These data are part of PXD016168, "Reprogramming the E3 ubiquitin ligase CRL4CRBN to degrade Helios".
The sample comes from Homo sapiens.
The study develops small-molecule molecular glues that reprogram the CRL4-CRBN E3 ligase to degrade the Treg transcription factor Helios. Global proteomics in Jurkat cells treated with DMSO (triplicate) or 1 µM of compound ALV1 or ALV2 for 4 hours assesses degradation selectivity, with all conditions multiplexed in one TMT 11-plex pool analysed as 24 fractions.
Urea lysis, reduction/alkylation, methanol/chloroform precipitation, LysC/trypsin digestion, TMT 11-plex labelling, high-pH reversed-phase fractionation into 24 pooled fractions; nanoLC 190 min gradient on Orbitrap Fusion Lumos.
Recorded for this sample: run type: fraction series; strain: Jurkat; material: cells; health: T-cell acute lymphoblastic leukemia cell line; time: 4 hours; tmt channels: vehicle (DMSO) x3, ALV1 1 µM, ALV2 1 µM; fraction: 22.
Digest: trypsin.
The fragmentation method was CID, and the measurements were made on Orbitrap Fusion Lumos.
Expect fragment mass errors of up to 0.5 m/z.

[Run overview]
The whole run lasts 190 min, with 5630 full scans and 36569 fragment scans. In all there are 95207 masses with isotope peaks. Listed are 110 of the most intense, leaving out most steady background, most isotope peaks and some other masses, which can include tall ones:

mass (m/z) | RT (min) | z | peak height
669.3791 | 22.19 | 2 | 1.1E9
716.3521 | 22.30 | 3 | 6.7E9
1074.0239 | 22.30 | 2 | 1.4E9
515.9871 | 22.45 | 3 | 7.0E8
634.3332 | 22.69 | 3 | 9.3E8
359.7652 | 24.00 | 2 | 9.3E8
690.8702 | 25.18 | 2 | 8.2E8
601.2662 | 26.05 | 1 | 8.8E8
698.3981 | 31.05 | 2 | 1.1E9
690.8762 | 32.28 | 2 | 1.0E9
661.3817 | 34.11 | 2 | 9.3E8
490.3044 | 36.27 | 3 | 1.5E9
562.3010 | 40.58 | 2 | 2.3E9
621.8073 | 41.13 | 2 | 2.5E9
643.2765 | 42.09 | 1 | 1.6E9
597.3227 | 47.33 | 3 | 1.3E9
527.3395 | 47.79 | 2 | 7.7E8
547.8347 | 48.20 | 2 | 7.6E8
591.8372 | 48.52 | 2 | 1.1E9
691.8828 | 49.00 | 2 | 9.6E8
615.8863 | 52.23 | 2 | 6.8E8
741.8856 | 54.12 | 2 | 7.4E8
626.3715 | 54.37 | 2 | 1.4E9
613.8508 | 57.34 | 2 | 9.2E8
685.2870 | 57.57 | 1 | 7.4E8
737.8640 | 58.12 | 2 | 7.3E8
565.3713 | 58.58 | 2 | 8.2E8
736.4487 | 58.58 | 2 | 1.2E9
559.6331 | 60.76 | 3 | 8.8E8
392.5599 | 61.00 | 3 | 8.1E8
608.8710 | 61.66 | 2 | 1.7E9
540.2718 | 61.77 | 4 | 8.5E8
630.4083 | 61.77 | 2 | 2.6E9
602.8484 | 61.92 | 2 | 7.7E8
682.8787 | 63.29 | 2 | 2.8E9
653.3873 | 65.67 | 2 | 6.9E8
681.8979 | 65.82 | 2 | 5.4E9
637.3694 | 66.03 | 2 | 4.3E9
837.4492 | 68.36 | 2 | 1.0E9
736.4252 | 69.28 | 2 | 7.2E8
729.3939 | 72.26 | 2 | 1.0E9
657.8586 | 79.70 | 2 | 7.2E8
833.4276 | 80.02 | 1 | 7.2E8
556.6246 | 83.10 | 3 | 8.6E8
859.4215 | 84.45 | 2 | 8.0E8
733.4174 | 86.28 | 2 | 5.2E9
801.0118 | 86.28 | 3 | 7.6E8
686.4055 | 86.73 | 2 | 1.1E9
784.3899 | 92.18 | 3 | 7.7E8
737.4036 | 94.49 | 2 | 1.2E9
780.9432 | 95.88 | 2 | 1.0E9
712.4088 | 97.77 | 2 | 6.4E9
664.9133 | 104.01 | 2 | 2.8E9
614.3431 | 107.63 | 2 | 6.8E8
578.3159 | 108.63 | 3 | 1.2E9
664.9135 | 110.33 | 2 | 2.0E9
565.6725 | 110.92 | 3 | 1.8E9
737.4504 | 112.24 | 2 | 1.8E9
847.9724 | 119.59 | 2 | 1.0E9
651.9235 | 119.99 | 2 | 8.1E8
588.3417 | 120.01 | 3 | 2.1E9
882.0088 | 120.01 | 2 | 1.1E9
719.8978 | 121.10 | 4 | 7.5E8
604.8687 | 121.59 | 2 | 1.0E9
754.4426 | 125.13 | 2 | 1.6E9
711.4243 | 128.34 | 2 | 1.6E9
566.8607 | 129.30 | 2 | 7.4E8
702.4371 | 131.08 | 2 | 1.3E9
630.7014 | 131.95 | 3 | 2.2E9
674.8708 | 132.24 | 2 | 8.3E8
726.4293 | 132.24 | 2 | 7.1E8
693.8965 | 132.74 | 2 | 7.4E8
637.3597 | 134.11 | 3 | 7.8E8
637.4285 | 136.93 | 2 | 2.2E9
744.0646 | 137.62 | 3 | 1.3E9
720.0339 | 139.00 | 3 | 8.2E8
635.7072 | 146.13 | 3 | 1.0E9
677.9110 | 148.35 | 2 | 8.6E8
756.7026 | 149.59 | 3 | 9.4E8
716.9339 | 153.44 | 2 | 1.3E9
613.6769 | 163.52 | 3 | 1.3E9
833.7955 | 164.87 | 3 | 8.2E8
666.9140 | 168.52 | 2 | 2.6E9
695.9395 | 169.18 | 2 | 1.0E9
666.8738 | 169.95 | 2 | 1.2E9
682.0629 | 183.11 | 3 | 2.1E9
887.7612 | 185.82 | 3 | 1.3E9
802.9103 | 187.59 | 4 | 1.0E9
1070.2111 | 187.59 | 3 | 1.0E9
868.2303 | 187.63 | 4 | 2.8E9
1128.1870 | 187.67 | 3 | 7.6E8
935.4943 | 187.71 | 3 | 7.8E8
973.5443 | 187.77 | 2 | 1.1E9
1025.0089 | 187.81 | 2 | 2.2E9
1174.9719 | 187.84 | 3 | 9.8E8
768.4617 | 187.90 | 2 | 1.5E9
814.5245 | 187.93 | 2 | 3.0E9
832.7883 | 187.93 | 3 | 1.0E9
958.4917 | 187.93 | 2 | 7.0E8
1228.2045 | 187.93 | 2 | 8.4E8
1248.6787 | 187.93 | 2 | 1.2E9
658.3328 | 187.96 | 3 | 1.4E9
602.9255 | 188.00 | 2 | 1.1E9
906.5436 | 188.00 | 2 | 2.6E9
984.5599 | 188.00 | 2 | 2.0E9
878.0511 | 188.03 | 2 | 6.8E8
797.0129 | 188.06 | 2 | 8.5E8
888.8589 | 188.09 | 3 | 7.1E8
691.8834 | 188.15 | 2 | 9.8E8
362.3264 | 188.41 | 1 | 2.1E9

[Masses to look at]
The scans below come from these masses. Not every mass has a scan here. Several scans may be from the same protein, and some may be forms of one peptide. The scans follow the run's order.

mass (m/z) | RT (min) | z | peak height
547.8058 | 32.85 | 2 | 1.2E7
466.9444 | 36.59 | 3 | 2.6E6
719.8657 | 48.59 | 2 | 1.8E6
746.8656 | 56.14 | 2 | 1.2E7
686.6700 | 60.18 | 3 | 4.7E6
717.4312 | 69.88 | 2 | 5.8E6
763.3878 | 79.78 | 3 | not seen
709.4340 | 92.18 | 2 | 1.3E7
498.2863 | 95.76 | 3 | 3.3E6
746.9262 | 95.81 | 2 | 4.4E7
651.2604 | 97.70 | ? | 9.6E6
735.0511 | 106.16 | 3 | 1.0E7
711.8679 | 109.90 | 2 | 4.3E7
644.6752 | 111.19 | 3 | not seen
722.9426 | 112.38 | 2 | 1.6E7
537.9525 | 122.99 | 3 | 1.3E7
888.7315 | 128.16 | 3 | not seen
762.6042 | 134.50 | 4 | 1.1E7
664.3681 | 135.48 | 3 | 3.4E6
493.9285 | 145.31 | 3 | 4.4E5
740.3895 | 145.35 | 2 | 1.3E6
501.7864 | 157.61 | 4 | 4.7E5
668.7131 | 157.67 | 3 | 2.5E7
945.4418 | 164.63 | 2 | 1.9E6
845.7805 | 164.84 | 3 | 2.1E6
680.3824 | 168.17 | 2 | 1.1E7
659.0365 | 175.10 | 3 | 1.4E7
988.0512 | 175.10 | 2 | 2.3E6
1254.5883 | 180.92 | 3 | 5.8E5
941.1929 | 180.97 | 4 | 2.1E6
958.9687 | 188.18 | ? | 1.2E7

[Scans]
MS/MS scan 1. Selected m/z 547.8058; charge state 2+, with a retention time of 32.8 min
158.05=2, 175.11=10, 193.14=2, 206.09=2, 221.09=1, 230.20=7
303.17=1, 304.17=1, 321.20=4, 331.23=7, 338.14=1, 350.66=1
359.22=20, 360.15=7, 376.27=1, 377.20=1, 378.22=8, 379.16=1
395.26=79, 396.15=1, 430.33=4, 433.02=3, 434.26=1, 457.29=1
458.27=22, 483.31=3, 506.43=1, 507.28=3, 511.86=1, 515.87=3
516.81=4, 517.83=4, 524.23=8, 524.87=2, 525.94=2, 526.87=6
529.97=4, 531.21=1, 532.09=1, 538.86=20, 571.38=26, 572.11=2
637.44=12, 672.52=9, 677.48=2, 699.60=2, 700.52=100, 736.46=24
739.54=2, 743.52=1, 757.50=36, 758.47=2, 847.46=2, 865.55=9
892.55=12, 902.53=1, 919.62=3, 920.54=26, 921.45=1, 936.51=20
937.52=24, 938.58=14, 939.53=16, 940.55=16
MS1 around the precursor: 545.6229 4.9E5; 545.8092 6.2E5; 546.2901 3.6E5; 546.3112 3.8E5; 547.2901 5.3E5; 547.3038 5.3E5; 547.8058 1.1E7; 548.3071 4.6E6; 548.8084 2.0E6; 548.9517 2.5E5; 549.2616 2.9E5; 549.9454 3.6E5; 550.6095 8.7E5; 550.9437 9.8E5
Assigned peaks:
175.11 y1 +R
395.26 y3 +GY
524.23 y4 +E
637.44 y5 +I
736.46 y6 +V
359.22 b1 +[TMT6plex]-E
458.27 b2 +V
571.38 b3 +I
700.52 b4 +E
757.50 b5 +G
920.54 b6 +Y
158.05 y1-17
321.20 y2-17
378.22 y3-17
507.28 y4-17
739.54 b5-18
331.23 a1
430.33 a2
892.55 a6
538.86 parent-18^2
360.15 b1 isotope
379.16 y3-17 isotope
396.15 y3 isotope
758.47 b5 isotope
921.45 b6 isotope
Proposed peptide: [TMT6plex]-EVIEGYR
Posterior probability: 99%
Source protein: Glutamate dehydrogenase 1, mitochondrial (GLUD1, P00367) (or a close relative)

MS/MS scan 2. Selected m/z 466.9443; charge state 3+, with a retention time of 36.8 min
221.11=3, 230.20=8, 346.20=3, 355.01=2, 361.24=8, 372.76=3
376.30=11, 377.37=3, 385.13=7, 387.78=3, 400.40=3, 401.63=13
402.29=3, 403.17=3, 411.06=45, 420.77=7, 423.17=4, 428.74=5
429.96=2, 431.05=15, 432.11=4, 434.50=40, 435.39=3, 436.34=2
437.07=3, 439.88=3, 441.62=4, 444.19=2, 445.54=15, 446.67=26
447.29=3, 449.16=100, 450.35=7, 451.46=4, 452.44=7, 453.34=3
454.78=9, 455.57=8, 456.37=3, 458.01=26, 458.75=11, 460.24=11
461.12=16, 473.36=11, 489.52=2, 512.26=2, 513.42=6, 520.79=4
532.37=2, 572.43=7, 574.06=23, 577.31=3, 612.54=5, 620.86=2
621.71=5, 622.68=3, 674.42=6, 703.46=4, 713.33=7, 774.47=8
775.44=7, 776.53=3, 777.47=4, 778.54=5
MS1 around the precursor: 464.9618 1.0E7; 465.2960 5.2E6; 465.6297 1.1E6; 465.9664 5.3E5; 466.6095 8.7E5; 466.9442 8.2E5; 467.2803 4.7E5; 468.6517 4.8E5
Assigned peaks: nothing assigned
Proposed peptide: none found

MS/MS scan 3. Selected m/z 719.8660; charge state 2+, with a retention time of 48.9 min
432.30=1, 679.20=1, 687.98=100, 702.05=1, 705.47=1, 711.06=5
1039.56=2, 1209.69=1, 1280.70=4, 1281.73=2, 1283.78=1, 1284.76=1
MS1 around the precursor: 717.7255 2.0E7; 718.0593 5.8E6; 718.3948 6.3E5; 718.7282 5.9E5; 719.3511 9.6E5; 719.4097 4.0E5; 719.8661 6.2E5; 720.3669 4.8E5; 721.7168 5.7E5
Assigned peaks:
432.30 y4
711.06 parent-18^2
Proposed peptide: [TMT6plex]-LEQM[Oxidation]MEASVR
Posterior probability: 30%
Lower-ranked matches: [TMT6plex]-LEQMM[Oxidation]EASVR, 30%
Same sequence; the site is what is uncertain.
Source protein: Intermembrane lipid transfer protein VPS13C (VPS13C, Q709C8), if the peptide is right

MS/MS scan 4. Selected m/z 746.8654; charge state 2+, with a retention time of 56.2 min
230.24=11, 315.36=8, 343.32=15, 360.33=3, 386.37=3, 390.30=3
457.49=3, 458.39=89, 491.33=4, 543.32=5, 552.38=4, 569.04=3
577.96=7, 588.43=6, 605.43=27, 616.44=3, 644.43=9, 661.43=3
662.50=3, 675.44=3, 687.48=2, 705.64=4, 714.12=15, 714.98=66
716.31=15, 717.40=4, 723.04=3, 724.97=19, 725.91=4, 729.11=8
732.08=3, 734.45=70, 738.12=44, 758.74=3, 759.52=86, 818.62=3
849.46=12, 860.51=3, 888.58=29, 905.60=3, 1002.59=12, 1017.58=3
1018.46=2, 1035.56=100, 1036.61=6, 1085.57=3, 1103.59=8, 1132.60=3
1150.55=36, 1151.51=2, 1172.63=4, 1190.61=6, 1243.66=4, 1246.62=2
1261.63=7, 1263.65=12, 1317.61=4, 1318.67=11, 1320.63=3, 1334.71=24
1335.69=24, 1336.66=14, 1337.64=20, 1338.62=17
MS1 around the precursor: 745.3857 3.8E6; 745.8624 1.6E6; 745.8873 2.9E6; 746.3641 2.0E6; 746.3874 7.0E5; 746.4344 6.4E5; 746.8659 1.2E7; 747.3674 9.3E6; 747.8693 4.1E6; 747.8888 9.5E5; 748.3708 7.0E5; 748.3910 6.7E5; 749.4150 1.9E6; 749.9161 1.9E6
Assigned peaks:
390.30 y4
491.33 y5 +T
605.43 y6 +N
734.45 y7 +E
849.46 y8 +D
1035.56 y9 +W
1150.55 y10 +D
343.32 b1 +[TMT6plex]-L
458.39 b2 +D
644.43 b3 +W
759.52 b4 +D
888.58 b5 +E
1002.59 b6 +N
1103.59 b7 +T
1190.61 b8 +S
1261.63 b9 +A
1318.67 b10 +G
588.43 y6-17
1017.58 y9-18
1132.60 y10-18
1085.57 b7-18
1172.63 b8-18
1243.66 b9-18
315.36 a1
616.44 a3
860.51 a5
738.12 parent-18^2
1036.61 y9 isotope
1151.51 y10 isotope
Proposed peptide: [TMT6plex]-LDWDENTSAGR
Posterior probability: 99%
Source protein: Dual specificity protein kinase CLK2 (CLK2, P49760)

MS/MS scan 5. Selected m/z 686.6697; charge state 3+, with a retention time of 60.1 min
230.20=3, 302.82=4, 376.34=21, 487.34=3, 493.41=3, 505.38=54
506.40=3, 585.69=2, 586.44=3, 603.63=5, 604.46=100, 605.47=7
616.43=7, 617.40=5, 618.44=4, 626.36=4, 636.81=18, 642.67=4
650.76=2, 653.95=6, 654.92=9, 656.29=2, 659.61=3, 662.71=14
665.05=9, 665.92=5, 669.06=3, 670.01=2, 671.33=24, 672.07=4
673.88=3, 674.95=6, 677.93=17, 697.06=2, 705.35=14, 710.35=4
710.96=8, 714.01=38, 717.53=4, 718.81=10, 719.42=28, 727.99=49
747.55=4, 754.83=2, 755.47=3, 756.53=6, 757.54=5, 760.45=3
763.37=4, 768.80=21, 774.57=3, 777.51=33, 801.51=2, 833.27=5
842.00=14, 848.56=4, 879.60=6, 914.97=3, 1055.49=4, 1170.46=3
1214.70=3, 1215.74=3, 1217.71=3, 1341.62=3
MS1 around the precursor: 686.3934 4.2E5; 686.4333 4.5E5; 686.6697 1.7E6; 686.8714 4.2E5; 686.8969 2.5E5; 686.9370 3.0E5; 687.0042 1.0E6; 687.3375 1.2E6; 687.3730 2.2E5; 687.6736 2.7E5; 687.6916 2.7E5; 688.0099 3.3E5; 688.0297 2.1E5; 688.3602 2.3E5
Assigned peaks:
376.34 y1 +K[TMT6plex]
505.38 y2 +E
604.46 y3 +V
302.82 y3^2
717.53 y4 +I
774.57 y5 +G
879.60 y13^2
914.97 y14^2 +A
230.20 b2 +ND
1055.49 b9
1170.46 b10 +D
585.69 b10^2
1341.62 b12 +NG
727.99 b13^2 +I
777.51 b14^2 +V
842.00 b15^2 +E
487.34 y2-18
756.53 y5-18
718.81 b13-18^2
662.71 b12-18^2 or b12-17^2
671.33 b12^2 or b6-17
768.80 b14-18^2 or b14-17^2
506.40 y2 isotope
605.47 y3 isotope
Proposed peptide: NDANC[Carbamidomethyl]IHMVDNGIVEK[TMT6plex]
Posterior probability: 99%
Source protein: Rap1 GTPase-GDP dissociation stimulator 1 (RAP1GDS1, P52306)

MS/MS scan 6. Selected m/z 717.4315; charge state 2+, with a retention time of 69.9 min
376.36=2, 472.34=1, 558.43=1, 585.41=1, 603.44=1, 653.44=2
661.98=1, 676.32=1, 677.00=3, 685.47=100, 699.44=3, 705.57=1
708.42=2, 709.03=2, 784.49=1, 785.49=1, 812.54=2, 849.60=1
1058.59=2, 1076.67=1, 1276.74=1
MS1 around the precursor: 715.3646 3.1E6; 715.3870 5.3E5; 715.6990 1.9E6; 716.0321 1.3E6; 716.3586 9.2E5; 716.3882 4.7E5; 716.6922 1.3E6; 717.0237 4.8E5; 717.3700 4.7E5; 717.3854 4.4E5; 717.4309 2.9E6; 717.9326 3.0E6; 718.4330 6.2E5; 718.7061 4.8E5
Assigned peaks:
376.36 y1 +K[TMT6plex]
472.34 b2 +[TMT6plex]-QN
585.41 b3 +I
699.44 b4 +N
812.54 b5 +I
Proposed peptide: [TMT6plex]-QNINIM[Oxidation]VK[TMT6plex]
Posterior probability: 90%
Source protein: Intermembrane lipid transfer protein VPS13C (VPS13C, Q709C8)

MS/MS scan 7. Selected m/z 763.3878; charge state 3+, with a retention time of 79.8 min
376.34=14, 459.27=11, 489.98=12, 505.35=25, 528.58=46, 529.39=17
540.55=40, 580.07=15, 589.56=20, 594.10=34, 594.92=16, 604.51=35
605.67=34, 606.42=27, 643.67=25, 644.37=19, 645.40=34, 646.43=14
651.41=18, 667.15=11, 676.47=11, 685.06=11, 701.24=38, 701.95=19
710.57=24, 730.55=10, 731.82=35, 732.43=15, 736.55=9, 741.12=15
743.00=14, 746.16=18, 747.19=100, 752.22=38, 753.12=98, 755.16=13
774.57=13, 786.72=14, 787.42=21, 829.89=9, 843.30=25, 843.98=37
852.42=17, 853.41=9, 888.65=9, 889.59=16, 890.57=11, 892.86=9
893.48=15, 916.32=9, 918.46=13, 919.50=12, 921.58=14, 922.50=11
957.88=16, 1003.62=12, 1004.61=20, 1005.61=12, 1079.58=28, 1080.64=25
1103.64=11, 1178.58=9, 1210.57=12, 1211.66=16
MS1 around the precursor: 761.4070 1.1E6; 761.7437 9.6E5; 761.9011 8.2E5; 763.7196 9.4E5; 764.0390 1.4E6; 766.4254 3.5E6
Against scan 5, this peptide measures about 230.15 Da heavier. Recurring here: that scan's y1, y2, y3 and y5. Shifted by that mass, divided by the ion's charge: that scan's b10^2 to 701.24, b13^2 to 843.30, b14^2 to 892.86.
Assigned peaks:
376.34 y1 +K[TMT6plex]
505.35 y2 +E
604.51 y3 +V
774.57 y5 +GI
888.65 y6 +N
1003.62 y7 +D
459.27 b2 +[TMT6plex]-ND
645.40 b4 +AN[Deamidated]
918.46 b6 +C[Carbamidomethyl]I
528.58 b7^2 +H
594.10 b8^2 +M
701.24 b10^2 +VD
786.72 b12^2 +NG
843.30 b13^2 +I
892.86 b14^2 +V
787.42 b5-18
646.43 b4 isotope
Proposed peptide: [TMT6plex]-NDAN[Deamidated]C[Carbamidomethyl]IHMVDNGIVEK[TMT6plex]
Posterior probability: 55%
Lower-ranked matches: [TMT6plex]-NDANC[Carbamidomethyl]IHMVDN[Deamidated]GIVEK[TMT6plex], 15%; [TMT6plex]-N[Deamidated]DANC[Carbamidomethyl]IHMVDNGIVEK[TMT6plex], 15%
Same sequence; the site is what is uncertain.
Source protein: Rap1 GTPase-GDP dissociation stimulator 1 (RAP1GDS1, P52306)

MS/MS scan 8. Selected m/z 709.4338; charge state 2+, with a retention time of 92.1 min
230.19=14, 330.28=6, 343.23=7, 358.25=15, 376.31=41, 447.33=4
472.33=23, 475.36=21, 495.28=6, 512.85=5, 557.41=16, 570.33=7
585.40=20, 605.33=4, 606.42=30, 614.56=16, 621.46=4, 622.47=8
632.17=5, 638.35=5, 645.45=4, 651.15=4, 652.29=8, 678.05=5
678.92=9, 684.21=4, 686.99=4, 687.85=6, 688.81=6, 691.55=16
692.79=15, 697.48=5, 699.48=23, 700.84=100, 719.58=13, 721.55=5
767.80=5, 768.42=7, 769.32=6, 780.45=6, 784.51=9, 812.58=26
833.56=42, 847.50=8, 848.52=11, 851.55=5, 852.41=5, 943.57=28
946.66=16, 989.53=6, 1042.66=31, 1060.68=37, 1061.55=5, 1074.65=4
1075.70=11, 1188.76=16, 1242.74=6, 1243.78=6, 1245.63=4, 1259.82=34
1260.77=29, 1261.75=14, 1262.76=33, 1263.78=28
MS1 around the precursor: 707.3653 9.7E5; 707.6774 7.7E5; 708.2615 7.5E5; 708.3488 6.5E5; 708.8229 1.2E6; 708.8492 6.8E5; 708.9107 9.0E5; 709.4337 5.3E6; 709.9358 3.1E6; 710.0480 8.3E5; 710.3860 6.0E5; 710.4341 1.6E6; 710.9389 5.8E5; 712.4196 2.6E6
Compared with scan 6, this peptide measures about 16.00 Da lighter. Shared peaks include scan 6's b2, b3, b4, b5 and y1.
Assigned peaks:
376.31 y1 +K[TMT6plex]
475.36 y2 +V
606.42 y3 +M
719.58 y4 +I
833.56 y5 +N
946.66 y6 +I
1060.68 y7 +N
358.25 b1 +[TMT6plex]-Q
472.33 b2 +N
585.40 b3 +I
699.48 b4 +N
812.58 b5 +I
943.57 b6 +M
1042.66 b7 +V
330.28 a1
557.41 a3
784.51 a5
700.84 parent-18^2
1061.55 y7 isotope
Proposed peptide: [TMT6plex]-QNINIMVK[TMT6plex]
Posterior probability: 99%
Source protein: Intermembrane lipid transfer protein VPS13C (VPS13C, Q709C8)

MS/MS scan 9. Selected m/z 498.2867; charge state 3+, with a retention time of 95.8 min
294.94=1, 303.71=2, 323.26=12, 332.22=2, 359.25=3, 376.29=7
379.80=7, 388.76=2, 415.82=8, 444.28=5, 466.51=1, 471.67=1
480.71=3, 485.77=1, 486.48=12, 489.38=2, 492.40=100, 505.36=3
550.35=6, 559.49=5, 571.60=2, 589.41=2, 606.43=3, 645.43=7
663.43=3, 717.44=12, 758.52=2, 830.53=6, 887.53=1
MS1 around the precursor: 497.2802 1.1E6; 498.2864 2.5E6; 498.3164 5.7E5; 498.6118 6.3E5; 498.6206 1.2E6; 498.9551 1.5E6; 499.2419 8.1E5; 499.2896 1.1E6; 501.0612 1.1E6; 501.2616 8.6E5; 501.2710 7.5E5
Assigned peaks:
376.29 y1 +K[TMT6plex]
505.36 y2 +E
606.43 y3 +T
663.43 y4 +G
388.76 y5^2 +I
717.44 b4
830.53 b5 +I
415.82 b5^2
887.53 b6 +G
559.49 b8^2 +TE
645.43 y4-18
323.26 y4-18^2
758.52 y5-18
379.80 y5-18^2
550.35 b8-18^2
492.40 parent-18^3
Proposed peptide: [TMT6plex]-MDLQIGTEK[TMT6plex]
Posterior probability: 99%
Source protein: Zinc finger protein 638 (ZNF638, Q14966)

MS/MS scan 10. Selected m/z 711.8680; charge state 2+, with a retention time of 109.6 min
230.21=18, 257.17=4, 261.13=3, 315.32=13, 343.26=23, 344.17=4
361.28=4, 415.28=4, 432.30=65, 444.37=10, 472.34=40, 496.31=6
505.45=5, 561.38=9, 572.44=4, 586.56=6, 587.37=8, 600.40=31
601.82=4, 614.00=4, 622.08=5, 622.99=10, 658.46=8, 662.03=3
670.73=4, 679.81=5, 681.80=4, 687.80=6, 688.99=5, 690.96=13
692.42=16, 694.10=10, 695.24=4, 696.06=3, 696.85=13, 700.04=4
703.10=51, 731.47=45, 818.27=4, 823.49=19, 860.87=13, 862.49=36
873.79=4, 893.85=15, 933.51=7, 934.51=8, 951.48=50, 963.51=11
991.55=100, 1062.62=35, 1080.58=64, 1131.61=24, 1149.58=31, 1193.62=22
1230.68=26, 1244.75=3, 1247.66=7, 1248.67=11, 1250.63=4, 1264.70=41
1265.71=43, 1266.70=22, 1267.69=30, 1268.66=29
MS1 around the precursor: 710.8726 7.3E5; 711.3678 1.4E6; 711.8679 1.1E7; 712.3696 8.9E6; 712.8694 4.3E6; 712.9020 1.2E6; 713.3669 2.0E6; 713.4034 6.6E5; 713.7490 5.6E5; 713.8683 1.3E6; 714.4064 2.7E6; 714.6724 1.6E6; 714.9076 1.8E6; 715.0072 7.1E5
Assigned peaks:
361.28 y3 +SVR
432.30 y4 +A
561.38 y5 +E
692.42 y6 +M
823.49 y7 +M
951.48 y8 +Q
1080.58 y9 +E
343.26 b1 +[TMT6plex]-L
472.34 b2 +E
600.40 b3 +Q
731.47 b4 +M
862.49 b5 +M
991.55 b6 +E
1062.62 b7 +A
1149.58 b8 +S
1248.67 b9 +V
257.17 y2-17
415.28 y4-17
933.51 y8-18
934.51 y8-17
1131.61 b8-18
1230.68 b9-18
315.32 a1
444.37 a2
572.44 a3
963.51 a6
703.10 parent-18^2
Proposed peptide: [TMT6plex]-LEQMMEASVR
Posterior probability: 99%
Source protein: Intermembrane lipid transfer protein VPS13C (VPS13C, Q709C8)

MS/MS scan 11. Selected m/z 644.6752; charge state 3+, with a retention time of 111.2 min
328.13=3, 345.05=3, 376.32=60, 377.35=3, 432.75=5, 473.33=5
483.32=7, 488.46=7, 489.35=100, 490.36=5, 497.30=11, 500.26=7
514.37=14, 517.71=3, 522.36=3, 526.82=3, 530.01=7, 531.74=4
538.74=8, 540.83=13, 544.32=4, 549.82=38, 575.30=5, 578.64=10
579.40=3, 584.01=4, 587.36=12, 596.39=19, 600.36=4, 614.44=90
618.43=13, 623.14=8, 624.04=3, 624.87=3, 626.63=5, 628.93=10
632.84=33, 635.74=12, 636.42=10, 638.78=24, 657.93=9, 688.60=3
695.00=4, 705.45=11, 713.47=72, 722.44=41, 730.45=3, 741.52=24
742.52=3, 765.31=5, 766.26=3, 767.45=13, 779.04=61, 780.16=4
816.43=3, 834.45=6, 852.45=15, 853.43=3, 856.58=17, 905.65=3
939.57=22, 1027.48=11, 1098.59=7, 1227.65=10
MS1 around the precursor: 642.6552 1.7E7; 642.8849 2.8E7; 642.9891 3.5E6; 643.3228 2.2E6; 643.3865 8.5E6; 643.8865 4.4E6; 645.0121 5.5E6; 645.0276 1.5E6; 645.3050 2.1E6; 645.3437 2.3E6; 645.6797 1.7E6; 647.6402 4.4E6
Assigned peaks:
376.32 y1 +K[TMT6plex]
489.35 y2 +L
618.43 y3 +E
705.45 y4 +S
834.45 y5 +E
905.65 y6 +A
767.45 b4
1027.48 b6 +PY
514.37 b6^2
1098.59 b7 +A
549.82 b7^2
1227.65 b8 +E
614.44 b8^2
657.93 b9^2 +S
722.44 b10^2 +E
779.04 b11^2 +L
600.36 y3-18
816.43 y5-18
540.83 b7-18^2
713.47 b10-18^2
638.78 parent-18^3
377.35 y1 isotope
490.36 y2 isotope
Proposed peptide: [TMT6plex]-LYM[Oxidation]NPYAESELK[TMT6plex]
Posterior probability: 99%
Source protein: Intermembrane lipid transfer protein VPS13C (VPS13C, Q709C8)

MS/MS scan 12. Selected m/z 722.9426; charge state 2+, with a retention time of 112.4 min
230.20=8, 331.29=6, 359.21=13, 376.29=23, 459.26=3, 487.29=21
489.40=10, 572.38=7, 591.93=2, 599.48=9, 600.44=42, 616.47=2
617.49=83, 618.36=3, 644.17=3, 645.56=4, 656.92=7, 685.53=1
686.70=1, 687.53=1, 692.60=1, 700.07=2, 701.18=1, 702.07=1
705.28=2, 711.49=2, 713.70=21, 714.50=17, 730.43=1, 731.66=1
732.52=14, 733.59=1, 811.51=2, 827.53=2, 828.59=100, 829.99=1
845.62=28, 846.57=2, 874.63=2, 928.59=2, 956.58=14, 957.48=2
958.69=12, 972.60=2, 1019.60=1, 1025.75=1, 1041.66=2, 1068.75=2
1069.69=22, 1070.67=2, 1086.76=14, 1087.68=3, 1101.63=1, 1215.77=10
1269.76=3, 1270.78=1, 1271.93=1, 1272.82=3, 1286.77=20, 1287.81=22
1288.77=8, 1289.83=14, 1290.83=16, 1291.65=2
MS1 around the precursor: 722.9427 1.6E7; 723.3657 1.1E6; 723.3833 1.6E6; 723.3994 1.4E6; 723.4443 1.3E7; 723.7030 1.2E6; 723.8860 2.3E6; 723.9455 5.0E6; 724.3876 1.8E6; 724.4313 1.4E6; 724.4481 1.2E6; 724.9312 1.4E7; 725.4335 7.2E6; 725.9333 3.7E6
Assigned peaks:
376.29 y1 +K[TMT6plex]
489.40 y2 +L
617.49 y3 +Q
732.52 y4 +D
845.62 y5 +L
958.69 y6 +I
1086.76 y7 +Q
359.21 b1 +[TMT6plex]-E
487.29 b2 +Q
600.44 b3 +I
828.59 b5 +LD
956.58 b6 +Q
1069.69 b7 +L
599.48 y3-18
1068.75 y7-18
331.29 a1
459.26 a2
572.38 a3
618.36 y3 isotope
733.59 y4 isotope
846.57 y5 isotope
957.48 b6 isotope
1070.67 b7 isotope
1087.68 y7 isotope
Proposed peptide: [TMT6plex]-EQILDQLK[TMT6plex]
Posterior probability: 99%
Source protein: Intermembrane lipid transfer protein VPS13C (VPS13C, Q709C8)

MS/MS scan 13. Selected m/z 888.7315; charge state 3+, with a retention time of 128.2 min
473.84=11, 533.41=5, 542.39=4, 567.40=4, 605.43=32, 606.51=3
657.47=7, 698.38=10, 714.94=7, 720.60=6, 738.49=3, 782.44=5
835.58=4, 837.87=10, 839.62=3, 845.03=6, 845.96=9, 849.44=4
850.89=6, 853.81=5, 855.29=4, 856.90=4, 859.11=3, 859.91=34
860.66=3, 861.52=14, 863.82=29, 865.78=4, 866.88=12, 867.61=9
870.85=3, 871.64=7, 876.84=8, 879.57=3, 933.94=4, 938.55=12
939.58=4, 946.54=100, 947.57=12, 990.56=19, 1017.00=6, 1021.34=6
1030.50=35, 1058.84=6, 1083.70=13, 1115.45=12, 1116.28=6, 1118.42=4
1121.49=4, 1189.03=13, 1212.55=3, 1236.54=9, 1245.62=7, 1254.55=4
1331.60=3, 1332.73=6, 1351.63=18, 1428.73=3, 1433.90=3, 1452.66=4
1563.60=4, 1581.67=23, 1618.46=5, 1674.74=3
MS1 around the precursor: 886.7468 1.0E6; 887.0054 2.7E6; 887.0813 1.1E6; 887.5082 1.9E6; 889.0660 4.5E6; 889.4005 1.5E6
Assigned peaks:
605.43 y5
720.60 y6 +D
849.44 y7 +E
946.54 y8 +P
473.84 y8^2
1083.70 y9 +H
542.39 y9^2
1212.55 y10 +E
657.47 y11^2 +T
1428.73 y12 +D
714.94 y12^2
1674.74 y14 +MD
837.87 y14^2
567.40 b3 +[TMT6plex]-SSY
698.38 b4 +M
861.52 b5 +Y
990.56 b6 +E
1121.49 b7 +M
1236.54 b8 +D
1351.63 b9 +D
1452.66 b10 +T
1581.67 b11 +E
859.91 b12^2 +H
1030.50 b15^2 +PED
1115.45 b17^2 +GI
1189.03 b18^2 +F
1245.62 b19^2 +I
782.44 b11-18^2
850.89 b12-18^2
606.51 y5 isotope
947.57 y8 isotope
Proposed peptide: [TMT6plex]-SSYMYEMDDTEHPEDGIFIR
Posterior probability: 99%
Source protein: Mitotic checkpoint protein BUB3 (BUB3, O43684)

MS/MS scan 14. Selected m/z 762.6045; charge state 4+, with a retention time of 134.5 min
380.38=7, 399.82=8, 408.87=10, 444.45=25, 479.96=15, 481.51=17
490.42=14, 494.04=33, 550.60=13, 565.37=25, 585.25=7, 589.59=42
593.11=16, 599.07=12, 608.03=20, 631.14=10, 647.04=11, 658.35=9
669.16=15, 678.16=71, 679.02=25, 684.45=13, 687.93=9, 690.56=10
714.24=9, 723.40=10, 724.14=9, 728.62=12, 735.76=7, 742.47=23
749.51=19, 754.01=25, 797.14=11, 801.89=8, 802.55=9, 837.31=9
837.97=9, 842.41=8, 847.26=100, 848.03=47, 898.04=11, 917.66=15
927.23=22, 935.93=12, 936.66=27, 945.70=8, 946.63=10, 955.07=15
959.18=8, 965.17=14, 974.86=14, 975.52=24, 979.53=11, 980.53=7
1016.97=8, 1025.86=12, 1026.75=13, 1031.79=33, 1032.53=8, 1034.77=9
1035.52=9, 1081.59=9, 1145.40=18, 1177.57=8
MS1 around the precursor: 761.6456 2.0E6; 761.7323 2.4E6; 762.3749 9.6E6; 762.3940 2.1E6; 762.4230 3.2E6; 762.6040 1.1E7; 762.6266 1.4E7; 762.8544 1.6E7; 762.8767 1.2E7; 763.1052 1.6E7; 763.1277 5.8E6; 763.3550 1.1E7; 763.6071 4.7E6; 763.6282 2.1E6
Assigned peaks:
585.25 y6
842.41 y8 +AW
979.53 y9 +H
490.42 y9^2
1177.57 y11 +PT
589.59 y11^2
647.04 y12^2 +D
728.62 y13^2 +Y
801.89 y14^2 +F
917.66 y16^2 +C[Carbamidomethyl]A
974.86 y17^2 +D
1031.79 y18^2 +L
1145.40 y21^2 +GAV
658.35 b3 +[TMT6plex]-YQH
380.38 b4^2 +T
408.87 b5^2 +G
444.45 b6^2 +A
494.04 b7^2 +V
550.60 b8^2 +L
608.03 b9^2 +D
723.40 b11^2 +C[Carbamidomethyl]A
797.14 b12^2 +F
935.93 b14^2 +YD
687.93 b10^2 or y18^3
837.31 y15^2 or y23-18^3
980.53 y9 isotope
Proposed peptide: [TMT6plex]-YQHTGAVLDC[Carbamidomethyl]AFYDPTHAWSGGLDH
Posterior probability: 99%
Source protein: Mitotic checkpoint protein BUB3 (BUB3, O43684)

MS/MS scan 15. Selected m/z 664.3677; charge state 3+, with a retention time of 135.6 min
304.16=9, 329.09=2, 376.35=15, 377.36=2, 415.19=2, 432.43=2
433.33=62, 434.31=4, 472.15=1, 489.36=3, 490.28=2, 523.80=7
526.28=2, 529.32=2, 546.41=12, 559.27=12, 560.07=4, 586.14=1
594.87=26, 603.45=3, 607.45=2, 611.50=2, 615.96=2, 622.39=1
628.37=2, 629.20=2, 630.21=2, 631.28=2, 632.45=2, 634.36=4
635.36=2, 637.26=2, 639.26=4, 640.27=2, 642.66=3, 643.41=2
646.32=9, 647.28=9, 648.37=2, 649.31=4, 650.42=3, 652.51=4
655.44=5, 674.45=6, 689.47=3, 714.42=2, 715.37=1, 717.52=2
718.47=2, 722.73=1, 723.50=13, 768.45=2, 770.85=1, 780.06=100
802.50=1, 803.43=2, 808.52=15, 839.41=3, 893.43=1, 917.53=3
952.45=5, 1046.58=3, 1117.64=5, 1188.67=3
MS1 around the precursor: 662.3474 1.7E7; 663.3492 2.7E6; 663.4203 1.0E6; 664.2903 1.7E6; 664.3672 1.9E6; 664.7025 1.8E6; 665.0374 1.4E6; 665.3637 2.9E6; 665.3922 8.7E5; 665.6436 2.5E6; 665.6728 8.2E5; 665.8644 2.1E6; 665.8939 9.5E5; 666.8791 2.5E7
Assigned peaks:
376.35 y1 +K[TMT6plex]
433.33 y2 +G
546.41 y3 +L
674.45 y4 +Q
803.43 y5 +E
603.45 b3 +[TMT6plex]-M[Oxidation]LI
917.53 b6 +DAQ
1046.58 b7 +E
523.80 b7^2
1117.64 b8 +A
559.27 b8^2
1188.67 b9 +A
594.87 b9^2
723.50 b11^2 +EQ
780.06 b12^2 +L
434.31 y2 isotope
Proposed peptide: [TMT6plex]-M[Oxidation]LIDAQEAAEQLGK[TMT6plex]
Posterior probability: 99%
Source protein: a variant or close relative of Rap1 GTPase-GDP dissociation stimulator 1 (RAP1GDS1, P52306)

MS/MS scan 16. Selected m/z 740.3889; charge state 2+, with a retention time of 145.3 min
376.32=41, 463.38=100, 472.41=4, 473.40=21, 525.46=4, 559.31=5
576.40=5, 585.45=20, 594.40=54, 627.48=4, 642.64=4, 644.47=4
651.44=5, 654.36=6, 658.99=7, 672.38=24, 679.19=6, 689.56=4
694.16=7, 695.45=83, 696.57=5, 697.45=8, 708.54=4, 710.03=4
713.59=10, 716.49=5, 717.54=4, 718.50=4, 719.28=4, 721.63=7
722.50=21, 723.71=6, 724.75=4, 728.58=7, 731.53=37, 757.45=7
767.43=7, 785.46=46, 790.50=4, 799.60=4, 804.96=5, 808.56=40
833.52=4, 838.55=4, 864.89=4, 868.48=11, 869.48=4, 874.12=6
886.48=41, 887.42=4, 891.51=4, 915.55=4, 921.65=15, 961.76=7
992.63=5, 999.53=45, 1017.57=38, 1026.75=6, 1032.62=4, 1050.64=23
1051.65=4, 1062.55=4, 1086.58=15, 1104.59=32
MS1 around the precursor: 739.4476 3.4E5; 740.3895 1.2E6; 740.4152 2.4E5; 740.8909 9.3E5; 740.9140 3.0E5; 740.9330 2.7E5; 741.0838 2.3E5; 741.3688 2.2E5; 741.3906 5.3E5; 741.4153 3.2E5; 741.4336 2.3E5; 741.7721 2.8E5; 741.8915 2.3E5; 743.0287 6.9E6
Assigned peaks:
376.32 y1 +K[TMT6plex]
463.38 y2 +S
594.40 y3 +M
695.45 y4 +T
808.56 y5 +L
921.65 y6 +L
992.63 y7 +A
559.31 b5
672.38 b6 +L
785.46 b7 +L
886.48 b8 +T
1017.57 b9 +M
1104.59 b10 +S
576.40 y3-18
790.50 y5-18
654.36 b6-18
767.43 b7-18
868.48 b8-18
999.53 b9-18
1086.58 b10-18
757.45 a7
731.53 parent-18^2
696.57 y4 isotope
869.48 b8-18 isotope
887.42 b8 isotope
Proposed peptide: GWDEALLTMSK[TMT6plex]
Posterior probability: 99%
Source protein: Peptidyl-prolyl cis-trans isomerase FKBP3 (FKBP3, Q00688)

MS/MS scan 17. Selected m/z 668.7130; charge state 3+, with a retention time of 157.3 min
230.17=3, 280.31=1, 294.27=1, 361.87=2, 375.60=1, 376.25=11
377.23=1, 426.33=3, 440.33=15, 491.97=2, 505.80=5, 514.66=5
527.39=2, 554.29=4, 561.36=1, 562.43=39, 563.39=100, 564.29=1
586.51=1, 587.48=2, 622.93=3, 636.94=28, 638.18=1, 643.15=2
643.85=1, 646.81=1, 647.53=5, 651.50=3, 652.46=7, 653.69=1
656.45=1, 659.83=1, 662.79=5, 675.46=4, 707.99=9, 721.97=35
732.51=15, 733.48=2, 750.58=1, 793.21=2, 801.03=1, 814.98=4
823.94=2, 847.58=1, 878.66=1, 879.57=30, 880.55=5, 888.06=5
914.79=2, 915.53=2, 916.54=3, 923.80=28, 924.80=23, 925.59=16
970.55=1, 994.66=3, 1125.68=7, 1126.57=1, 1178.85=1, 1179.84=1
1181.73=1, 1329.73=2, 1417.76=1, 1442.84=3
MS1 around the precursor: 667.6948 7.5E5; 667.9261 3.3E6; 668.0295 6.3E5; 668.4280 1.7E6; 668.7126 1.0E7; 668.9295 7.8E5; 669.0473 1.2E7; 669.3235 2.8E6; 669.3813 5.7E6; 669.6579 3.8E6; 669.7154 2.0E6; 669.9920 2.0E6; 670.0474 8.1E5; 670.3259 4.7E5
Assigned peaks:
376.25 y1 +K[TMT6plex]
562.43 y2 +W
675.46 y3 +I
732.51 y4 +G
994.66 y6 +DF
1417.76 y9 +YEM
587.48 b1 +[TMT6plex]-K[TMT6plex]
750.58 b2 +Y
505.80 b4^2 +EM
636.94 b6^2 +DF
1329.73 b7 +G
1442.84 b8 +I
721.97 b8^2
814.98 b9^2 +W
440.33 y5^2 or b3^2
563.39 y7^2 or b5^2
879.57 y5 or b3
662.79 parent-18^3
377.23 y1 isotope
Proposed peptide: [TMT6plex]-K[TMT6plex]YEMDFGIWK[TMT6plex]
Posterior probability: 99%
Source protein: Nuclear pore complex protein Nup107 (NUP107, P57740)

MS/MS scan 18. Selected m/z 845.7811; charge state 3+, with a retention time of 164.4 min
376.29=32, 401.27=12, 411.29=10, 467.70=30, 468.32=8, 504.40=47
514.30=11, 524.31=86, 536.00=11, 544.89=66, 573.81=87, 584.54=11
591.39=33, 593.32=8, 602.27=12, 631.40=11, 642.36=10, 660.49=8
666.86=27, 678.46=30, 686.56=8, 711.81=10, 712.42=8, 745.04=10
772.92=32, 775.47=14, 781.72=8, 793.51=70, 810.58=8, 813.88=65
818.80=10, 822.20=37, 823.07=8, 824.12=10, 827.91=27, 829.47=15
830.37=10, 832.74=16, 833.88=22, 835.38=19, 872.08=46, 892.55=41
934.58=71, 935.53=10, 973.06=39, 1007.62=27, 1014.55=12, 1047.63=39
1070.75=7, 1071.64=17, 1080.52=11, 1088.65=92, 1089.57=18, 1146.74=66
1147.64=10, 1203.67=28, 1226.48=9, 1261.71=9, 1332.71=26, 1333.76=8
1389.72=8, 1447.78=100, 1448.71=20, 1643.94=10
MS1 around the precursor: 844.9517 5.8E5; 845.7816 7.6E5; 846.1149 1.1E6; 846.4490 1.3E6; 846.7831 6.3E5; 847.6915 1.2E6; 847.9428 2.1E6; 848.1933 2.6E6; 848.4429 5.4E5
Assigned peaks:
376.29 y1 +K[TMT6plex]
504.40 y2 +Q
591.39 y3 +S
678.46 y4 +S
793.51 y5 +D
892.55 y6 +V
1088.65 y8 +PV
544.89 y8^2
1203.67 y9 +D
602.27 y9^2
1389.72 y11 +DA
745.04 y12^2 +V
593.32 b3 +[TMT6plex]-SM[Oxidation]E
835.38 b5 +IE
934.58 b6 +V
1047.63 b7 +L
524.31 b7^2
1146.74 b8 +V
1261.71 b9 +D
631.40 b9^2
1332.71 b10 +A
666.86 b10^2
1447.78 b11 +D
772.92 b12^2 +P
1643.94 b13 +V
822.20 b13^2
872.08 b14^2 +V
973.06 b16^2 +DS
1080.52 b18^2 +SQ
660.49 y4-18
775.47 y5-18
1070.75 y8-18
686.56 y11-18^2
1007.62 b17-18^2
1071.64 y8-17 or b18-18^2
935.53 b6 isotope
1089.57 y8 isotope
1147.64 b8 isotope
1333.76 b10 isotope
1448.71 b11 isotope
Proposed peptide: [TMT6plex]-SM[Oxidation]EIEVLVDADPVVDSSQK[TMT6plex]
Posterior probability: 99%
Source protein: Cytosolic acyl coenzyme A thioester hydrolase (ACOT7, O00154)

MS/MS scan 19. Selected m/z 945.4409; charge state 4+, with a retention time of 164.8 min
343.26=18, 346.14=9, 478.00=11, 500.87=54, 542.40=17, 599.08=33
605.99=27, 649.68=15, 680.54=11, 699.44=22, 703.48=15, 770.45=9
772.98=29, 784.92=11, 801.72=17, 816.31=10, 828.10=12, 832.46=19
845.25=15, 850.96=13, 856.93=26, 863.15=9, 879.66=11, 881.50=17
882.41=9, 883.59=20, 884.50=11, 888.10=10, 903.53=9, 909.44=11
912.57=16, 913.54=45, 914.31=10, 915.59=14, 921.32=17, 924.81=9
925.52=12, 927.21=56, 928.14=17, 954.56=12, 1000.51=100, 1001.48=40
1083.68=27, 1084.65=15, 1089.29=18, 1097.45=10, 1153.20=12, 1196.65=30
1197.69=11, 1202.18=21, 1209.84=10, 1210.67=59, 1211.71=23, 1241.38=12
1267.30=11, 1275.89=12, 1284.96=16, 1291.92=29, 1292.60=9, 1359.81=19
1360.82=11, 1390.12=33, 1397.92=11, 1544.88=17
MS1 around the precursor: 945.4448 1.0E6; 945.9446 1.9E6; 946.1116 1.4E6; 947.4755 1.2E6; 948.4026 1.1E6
Assigned peaks:
703.48 y6
832.46 y7 +E
903.53 y8 +A
1000.51 y9 +P
500.87 y9^2
1210.67 y11 +PL
605.99 y11^2
1089.29 y19^2
1153.20 y20^2 +Q
1291.92 y22^2 +YN
343.26 b1 +[TMT6plex]-I
770.45 b5
883.59 b6 +I
954.56 b7 +A
1083.68 b8 +E
1196.65 b9 +I
599.08 b9^2
1359.81 b10 +Y
1241.38 b19^2
1284.96 b20^2 +S
1390.12 b22^2 +PL
884.50 b6 isotope
1001.48 y9 isotope
1084.65 b8 isotope
1197.69 b9 isotope
1211.71 y11 isotope
1360.82 b10 isotope
Proposed peptide: [TMT6plex]-IPQDSIAEIYNQC[Carbamidomethyl]EEQGM[Oxidation]ESPLPAEDDNAIR isolated at M+1
Posterior probability: 80%
Source protein: Nuclear pore complex protein Nup107 (NUP107, P57740), if the peptide is right

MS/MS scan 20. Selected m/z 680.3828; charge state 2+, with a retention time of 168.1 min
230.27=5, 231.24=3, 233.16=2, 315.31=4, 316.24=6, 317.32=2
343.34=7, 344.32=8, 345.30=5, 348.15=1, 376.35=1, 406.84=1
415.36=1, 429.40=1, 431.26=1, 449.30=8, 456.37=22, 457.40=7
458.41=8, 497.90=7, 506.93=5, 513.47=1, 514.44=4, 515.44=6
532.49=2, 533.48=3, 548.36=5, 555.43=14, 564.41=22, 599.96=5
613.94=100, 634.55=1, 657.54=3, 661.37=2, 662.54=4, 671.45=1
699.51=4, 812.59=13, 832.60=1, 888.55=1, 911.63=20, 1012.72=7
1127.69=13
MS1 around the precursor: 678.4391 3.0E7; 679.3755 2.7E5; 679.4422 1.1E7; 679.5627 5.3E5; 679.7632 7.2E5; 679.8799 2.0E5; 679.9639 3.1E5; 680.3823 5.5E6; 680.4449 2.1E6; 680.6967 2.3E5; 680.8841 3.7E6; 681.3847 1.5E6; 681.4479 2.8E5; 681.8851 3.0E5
Assigned peaks:
233.16 y2 +VD
449.30 y4 +TD
548.36 y5 +V
661.37 y6 +I
343.34 b1 +[TMT6plex]-L
699.51 b4 +ENI
812.59 b5 +I
911.63 b6 +V
1012.72 b7 +T
1127.69 b8 +D
315.31 a1
Proposed peptide: [TMT6plex]-LENIIVTDVD
Posterior probability: 99%
Source protein: Intermembrane lipid transfer protein VPS13C (VPS13C, Q709C8)

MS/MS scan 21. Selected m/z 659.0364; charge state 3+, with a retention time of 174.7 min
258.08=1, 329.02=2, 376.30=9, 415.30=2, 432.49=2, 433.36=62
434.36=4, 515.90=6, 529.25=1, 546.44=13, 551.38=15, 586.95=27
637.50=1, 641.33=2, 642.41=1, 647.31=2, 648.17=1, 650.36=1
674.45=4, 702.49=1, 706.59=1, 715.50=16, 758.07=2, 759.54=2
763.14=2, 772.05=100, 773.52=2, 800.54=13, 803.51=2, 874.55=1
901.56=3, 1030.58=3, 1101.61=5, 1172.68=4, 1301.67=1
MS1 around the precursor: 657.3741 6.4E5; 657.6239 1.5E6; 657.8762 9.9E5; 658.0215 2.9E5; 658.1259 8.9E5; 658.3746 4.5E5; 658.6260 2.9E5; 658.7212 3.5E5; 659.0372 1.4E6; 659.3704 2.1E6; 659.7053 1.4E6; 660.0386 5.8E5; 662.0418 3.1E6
Compared with scan 15, this peptide measures about 15.99 Da lighter. Shared peaks include that scan's y1, y2, y3, y4 and y5. Shifted by that mass, divided by the ion's charge: that scan's b6 to 901.56, b7 to 1030.58, b7^2 to 515.90, b8 to 1101.61, b8^2 to 551.38.
Assigned peaks:
376.30 y1 +K[TMT6plex]
433.36 y2 +G
546.44 y3 +L
674.45 y4 +Q
803.51 y5 +E
874.55 y6 +A
773.52 b5
901.56 b6 +Q
1030.58 b7 +E
515.90 b7^2
1101.61 b8 +A
551.38 b8^2
1172.68 b9 +A
586.95 b9^2
1301.67 b10 +E
715.50 b11^2 +Q
772.05 b12^2 +L
800.54 b13^2 +G
763.14 b12-18^2
434.36 y2 isotope
Proposed peptide: [TMT6plex]-MLIDAQEAAEQLGK[TMT6plex]
Posterior probability: 99%
Source protein: a variant or close relative of Rap1 GTPase-GDP dissociation stimulator 1 (RAP1GDS1, P52306)

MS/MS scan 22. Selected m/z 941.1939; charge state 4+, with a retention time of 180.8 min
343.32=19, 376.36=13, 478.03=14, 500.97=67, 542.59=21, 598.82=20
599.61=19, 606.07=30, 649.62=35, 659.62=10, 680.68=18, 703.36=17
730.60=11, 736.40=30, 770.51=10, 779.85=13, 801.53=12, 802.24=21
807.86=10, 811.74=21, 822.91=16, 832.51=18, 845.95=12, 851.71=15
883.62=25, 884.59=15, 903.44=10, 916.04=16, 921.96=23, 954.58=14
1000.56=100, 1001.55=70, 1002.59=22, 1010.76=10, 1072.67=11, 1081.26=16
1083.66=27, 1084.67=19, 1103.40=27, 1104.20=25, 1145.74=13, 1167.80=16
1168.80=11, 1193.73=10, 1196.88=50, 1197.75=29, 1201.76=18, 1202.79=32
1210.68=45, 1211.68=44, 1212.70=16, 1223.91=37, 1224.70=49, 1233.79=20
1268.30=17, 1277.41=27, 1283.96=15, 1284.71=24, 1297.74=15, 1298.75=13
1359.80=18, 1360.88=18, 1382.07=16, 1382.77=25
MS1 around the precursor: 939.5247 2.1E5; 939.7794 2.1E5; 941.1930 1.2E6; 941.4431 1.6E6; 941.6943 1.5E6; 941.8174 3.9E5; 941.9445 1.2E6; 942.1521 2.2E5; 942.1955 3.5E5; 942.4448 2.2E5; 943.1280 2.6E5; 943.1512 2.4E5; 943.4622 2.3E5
Assigned peaks:
703.36 y6
832.51 y7 +E
903.44 y8 +A
1000.56 y9 +P
500.97 y9^2
1210.68 y11 +PL
606.07 y11^2
1297.74 y12 +S
649.62 y12^2
807.86 y15^2 +GME
1081.26 y19^2
1283.96 y22^2 +YNQ
343.32 b1 +[TMT6plex]-I
770.51 b5
883.62 b6 +I
954.58 b7 +A
1083.66 b8 +E
1196.88 b9 +I
1359.80 b10 +Y
1010.76 b15^2
1103.40 b17^2 +QG
1382.07 b22^2
884.59 b6 isotope
1001.55 y9 isotope
1084.67 b8 isotope
1197.75 b9 isotope
1211.68 y11 isotope
1298.75 y12 isotope
1360.88 b10 isotope
Proposed peptide: [TMT6plex]-IPQDSIAEIYNQC[Carbamidomethyl]EEQGMESPLPAEDDNAIR
Posterior probability: 99%
Source protein: Nuclear pore complex protein Nup107 (NUP107, P57740)

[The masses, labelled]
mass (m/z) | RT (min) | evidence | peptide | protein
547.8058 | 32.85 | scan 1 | [TMT6plex]-EVIEGYR | GLUD1 (or a close relative)
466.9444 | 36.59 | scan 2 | unlabelled | -
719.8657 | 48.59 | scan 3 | [TMT6plex]-LEQM[Oxidation]MEASVR (only a guess) | VPS13C, if the peptide is right
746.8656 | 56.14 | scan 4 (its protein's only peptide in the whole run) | [TMT6plex]-LDWDENTSAGR | CLK2 (rests on one peptide)
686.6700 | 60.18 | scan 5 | NDANC[Carbamidomethyl]IHMVDNGIVEK[TMT6plex] | RAP1GDS1
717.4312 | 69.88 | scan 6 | [TMT6plex]-QNINIM[Oxidation]VK[TMT6plex] | VPS13C
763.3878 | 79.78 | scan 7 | [TMT6plex]-NDAN[Deamidated]C[Carbamidomethyl]IHMVDNGIVEK[TMT6plex] (site uncertain) | RAP1GDS1
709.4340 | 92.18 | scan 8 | [TMT6plex]-QNINIMVK[TMT6plex] | VPS13C
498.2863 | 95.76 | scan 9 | [TMT6plex]-MDLQIGTEK[TMT6plex] | ZNF638
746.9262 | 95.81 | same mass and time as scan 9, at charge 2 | [TMT6plex]-MDLQIGTEK[TMT6plex] | ZNF638
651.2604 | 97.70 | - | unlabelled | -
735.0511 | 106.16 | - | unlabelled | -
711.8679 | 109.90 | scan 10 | [TMT6plex]-LEQMMEASVR | VPS13C
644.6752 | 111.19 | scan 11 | [TMT6plex]-LYM[Oxidation]NPYAESELK[TMT6plex] | VPS13C
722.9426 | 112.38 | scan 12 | [TMT6plex]-EQILDQLK[TMT6plex] | VPS13C
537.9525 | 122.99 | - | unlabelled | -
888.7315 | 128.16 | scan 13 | [TMT6plex]-SSYMYEMDDTEHPEDGIFIR | BUB3
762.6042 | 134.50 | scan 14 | [TMT6plex]-YQHTGAVLDC[Carbamidomethyl]AFYDPTHAWSGGLDH | BUB3
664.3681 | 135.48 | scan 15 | [TMT6plex]-M[Oxidation]LIDAQEAAEQLGK[TMT6plex] | a variant or close relative of RAP1GDS1
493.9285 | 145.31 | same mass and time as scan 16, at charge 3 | GWDEALLTMSK[TMT6plex] | FKBP3
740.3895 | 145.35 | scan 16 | GWDEALLTMSK[TMT6plex] | FKBP3
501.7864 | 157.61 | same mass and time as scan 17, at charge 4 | [TMT6plex]-K[TMT6plex]YEMDFGIWK[TMT6plex] | NUP107
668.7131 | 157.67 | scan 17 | [TMT6plex]-K[TMT6plex]YEMDFGIWK[TMT6plex] | NUP107
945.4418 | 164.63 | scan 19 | [TMT6plex]-IPQDSIAEIYNQC[Carbamidomethyl]EEQGM[Oxidation]ESPLPAEDDNAIR isolated at M+1 (uncertain) | NUP107, if the peptide is right
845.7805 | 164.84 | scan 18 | [TMT6plex]-SM[Oxidation]EIEVLVDADPVVDSSQK[TMT6plex] | ACOT7
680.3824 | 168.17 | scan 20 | [TMT6plex]-LENIIVTDVD | VPS13C
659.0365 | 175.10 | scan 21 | [TMT6plex]-MLIDAQEAAEQLGK[TMT6plex] | a variant or close relative of RAP1GDS1
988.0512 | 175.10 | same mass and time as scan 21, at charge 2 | [TMT6plex]-MLIDAQEAAEQLGK[TMT6plex] | a variant or close relative of RAP1GDS1
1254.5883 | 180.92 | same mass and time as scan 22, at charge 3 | [TMT6plex]-IPQDSIAEIYNQC[Carbamidomethyl]EEQGMESPLPAEDDNAIR | NUP107
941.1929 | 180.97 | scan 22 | [TMT6plex]-IPQDSIAEIYNQC[Carbamidomethyl]EEQGMESPLPAEDDNAIR | NUP107
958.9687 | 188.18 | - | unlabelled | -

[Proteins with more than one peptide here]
- Scans 5, 7, 15 and 21: 2 peptides of Rap1 GTPase-GDP dissociation stimulator 1 (RAP1GDS1, P52306) or of its close relatives.
- Scans 6, 8, 10, 11, 12 and 20: 5 peptides of Intermembrane lipid transfer protein VPS13C (VPS13C, Q709C8). These scans cover residues 272-279, 305-316, 1129-1138, 2143-2152 and 2191-2198 of its 3753 residues. Scan 3 may belong here too.
- Scans 13 and 14: 2 peptides of Mitotic checkpoint protein BUB3 (BUB3, O43684). These scans cover residues 53-77 and 295-314 of its 328 residues.
- Scans 17 and 22: 2 peptides of Nuclear pore complex protein Nup107 (NUP107, P57740). These scans cover residues 715-745 and 794-803 of its 925 residues. Scan 19 may belong here too.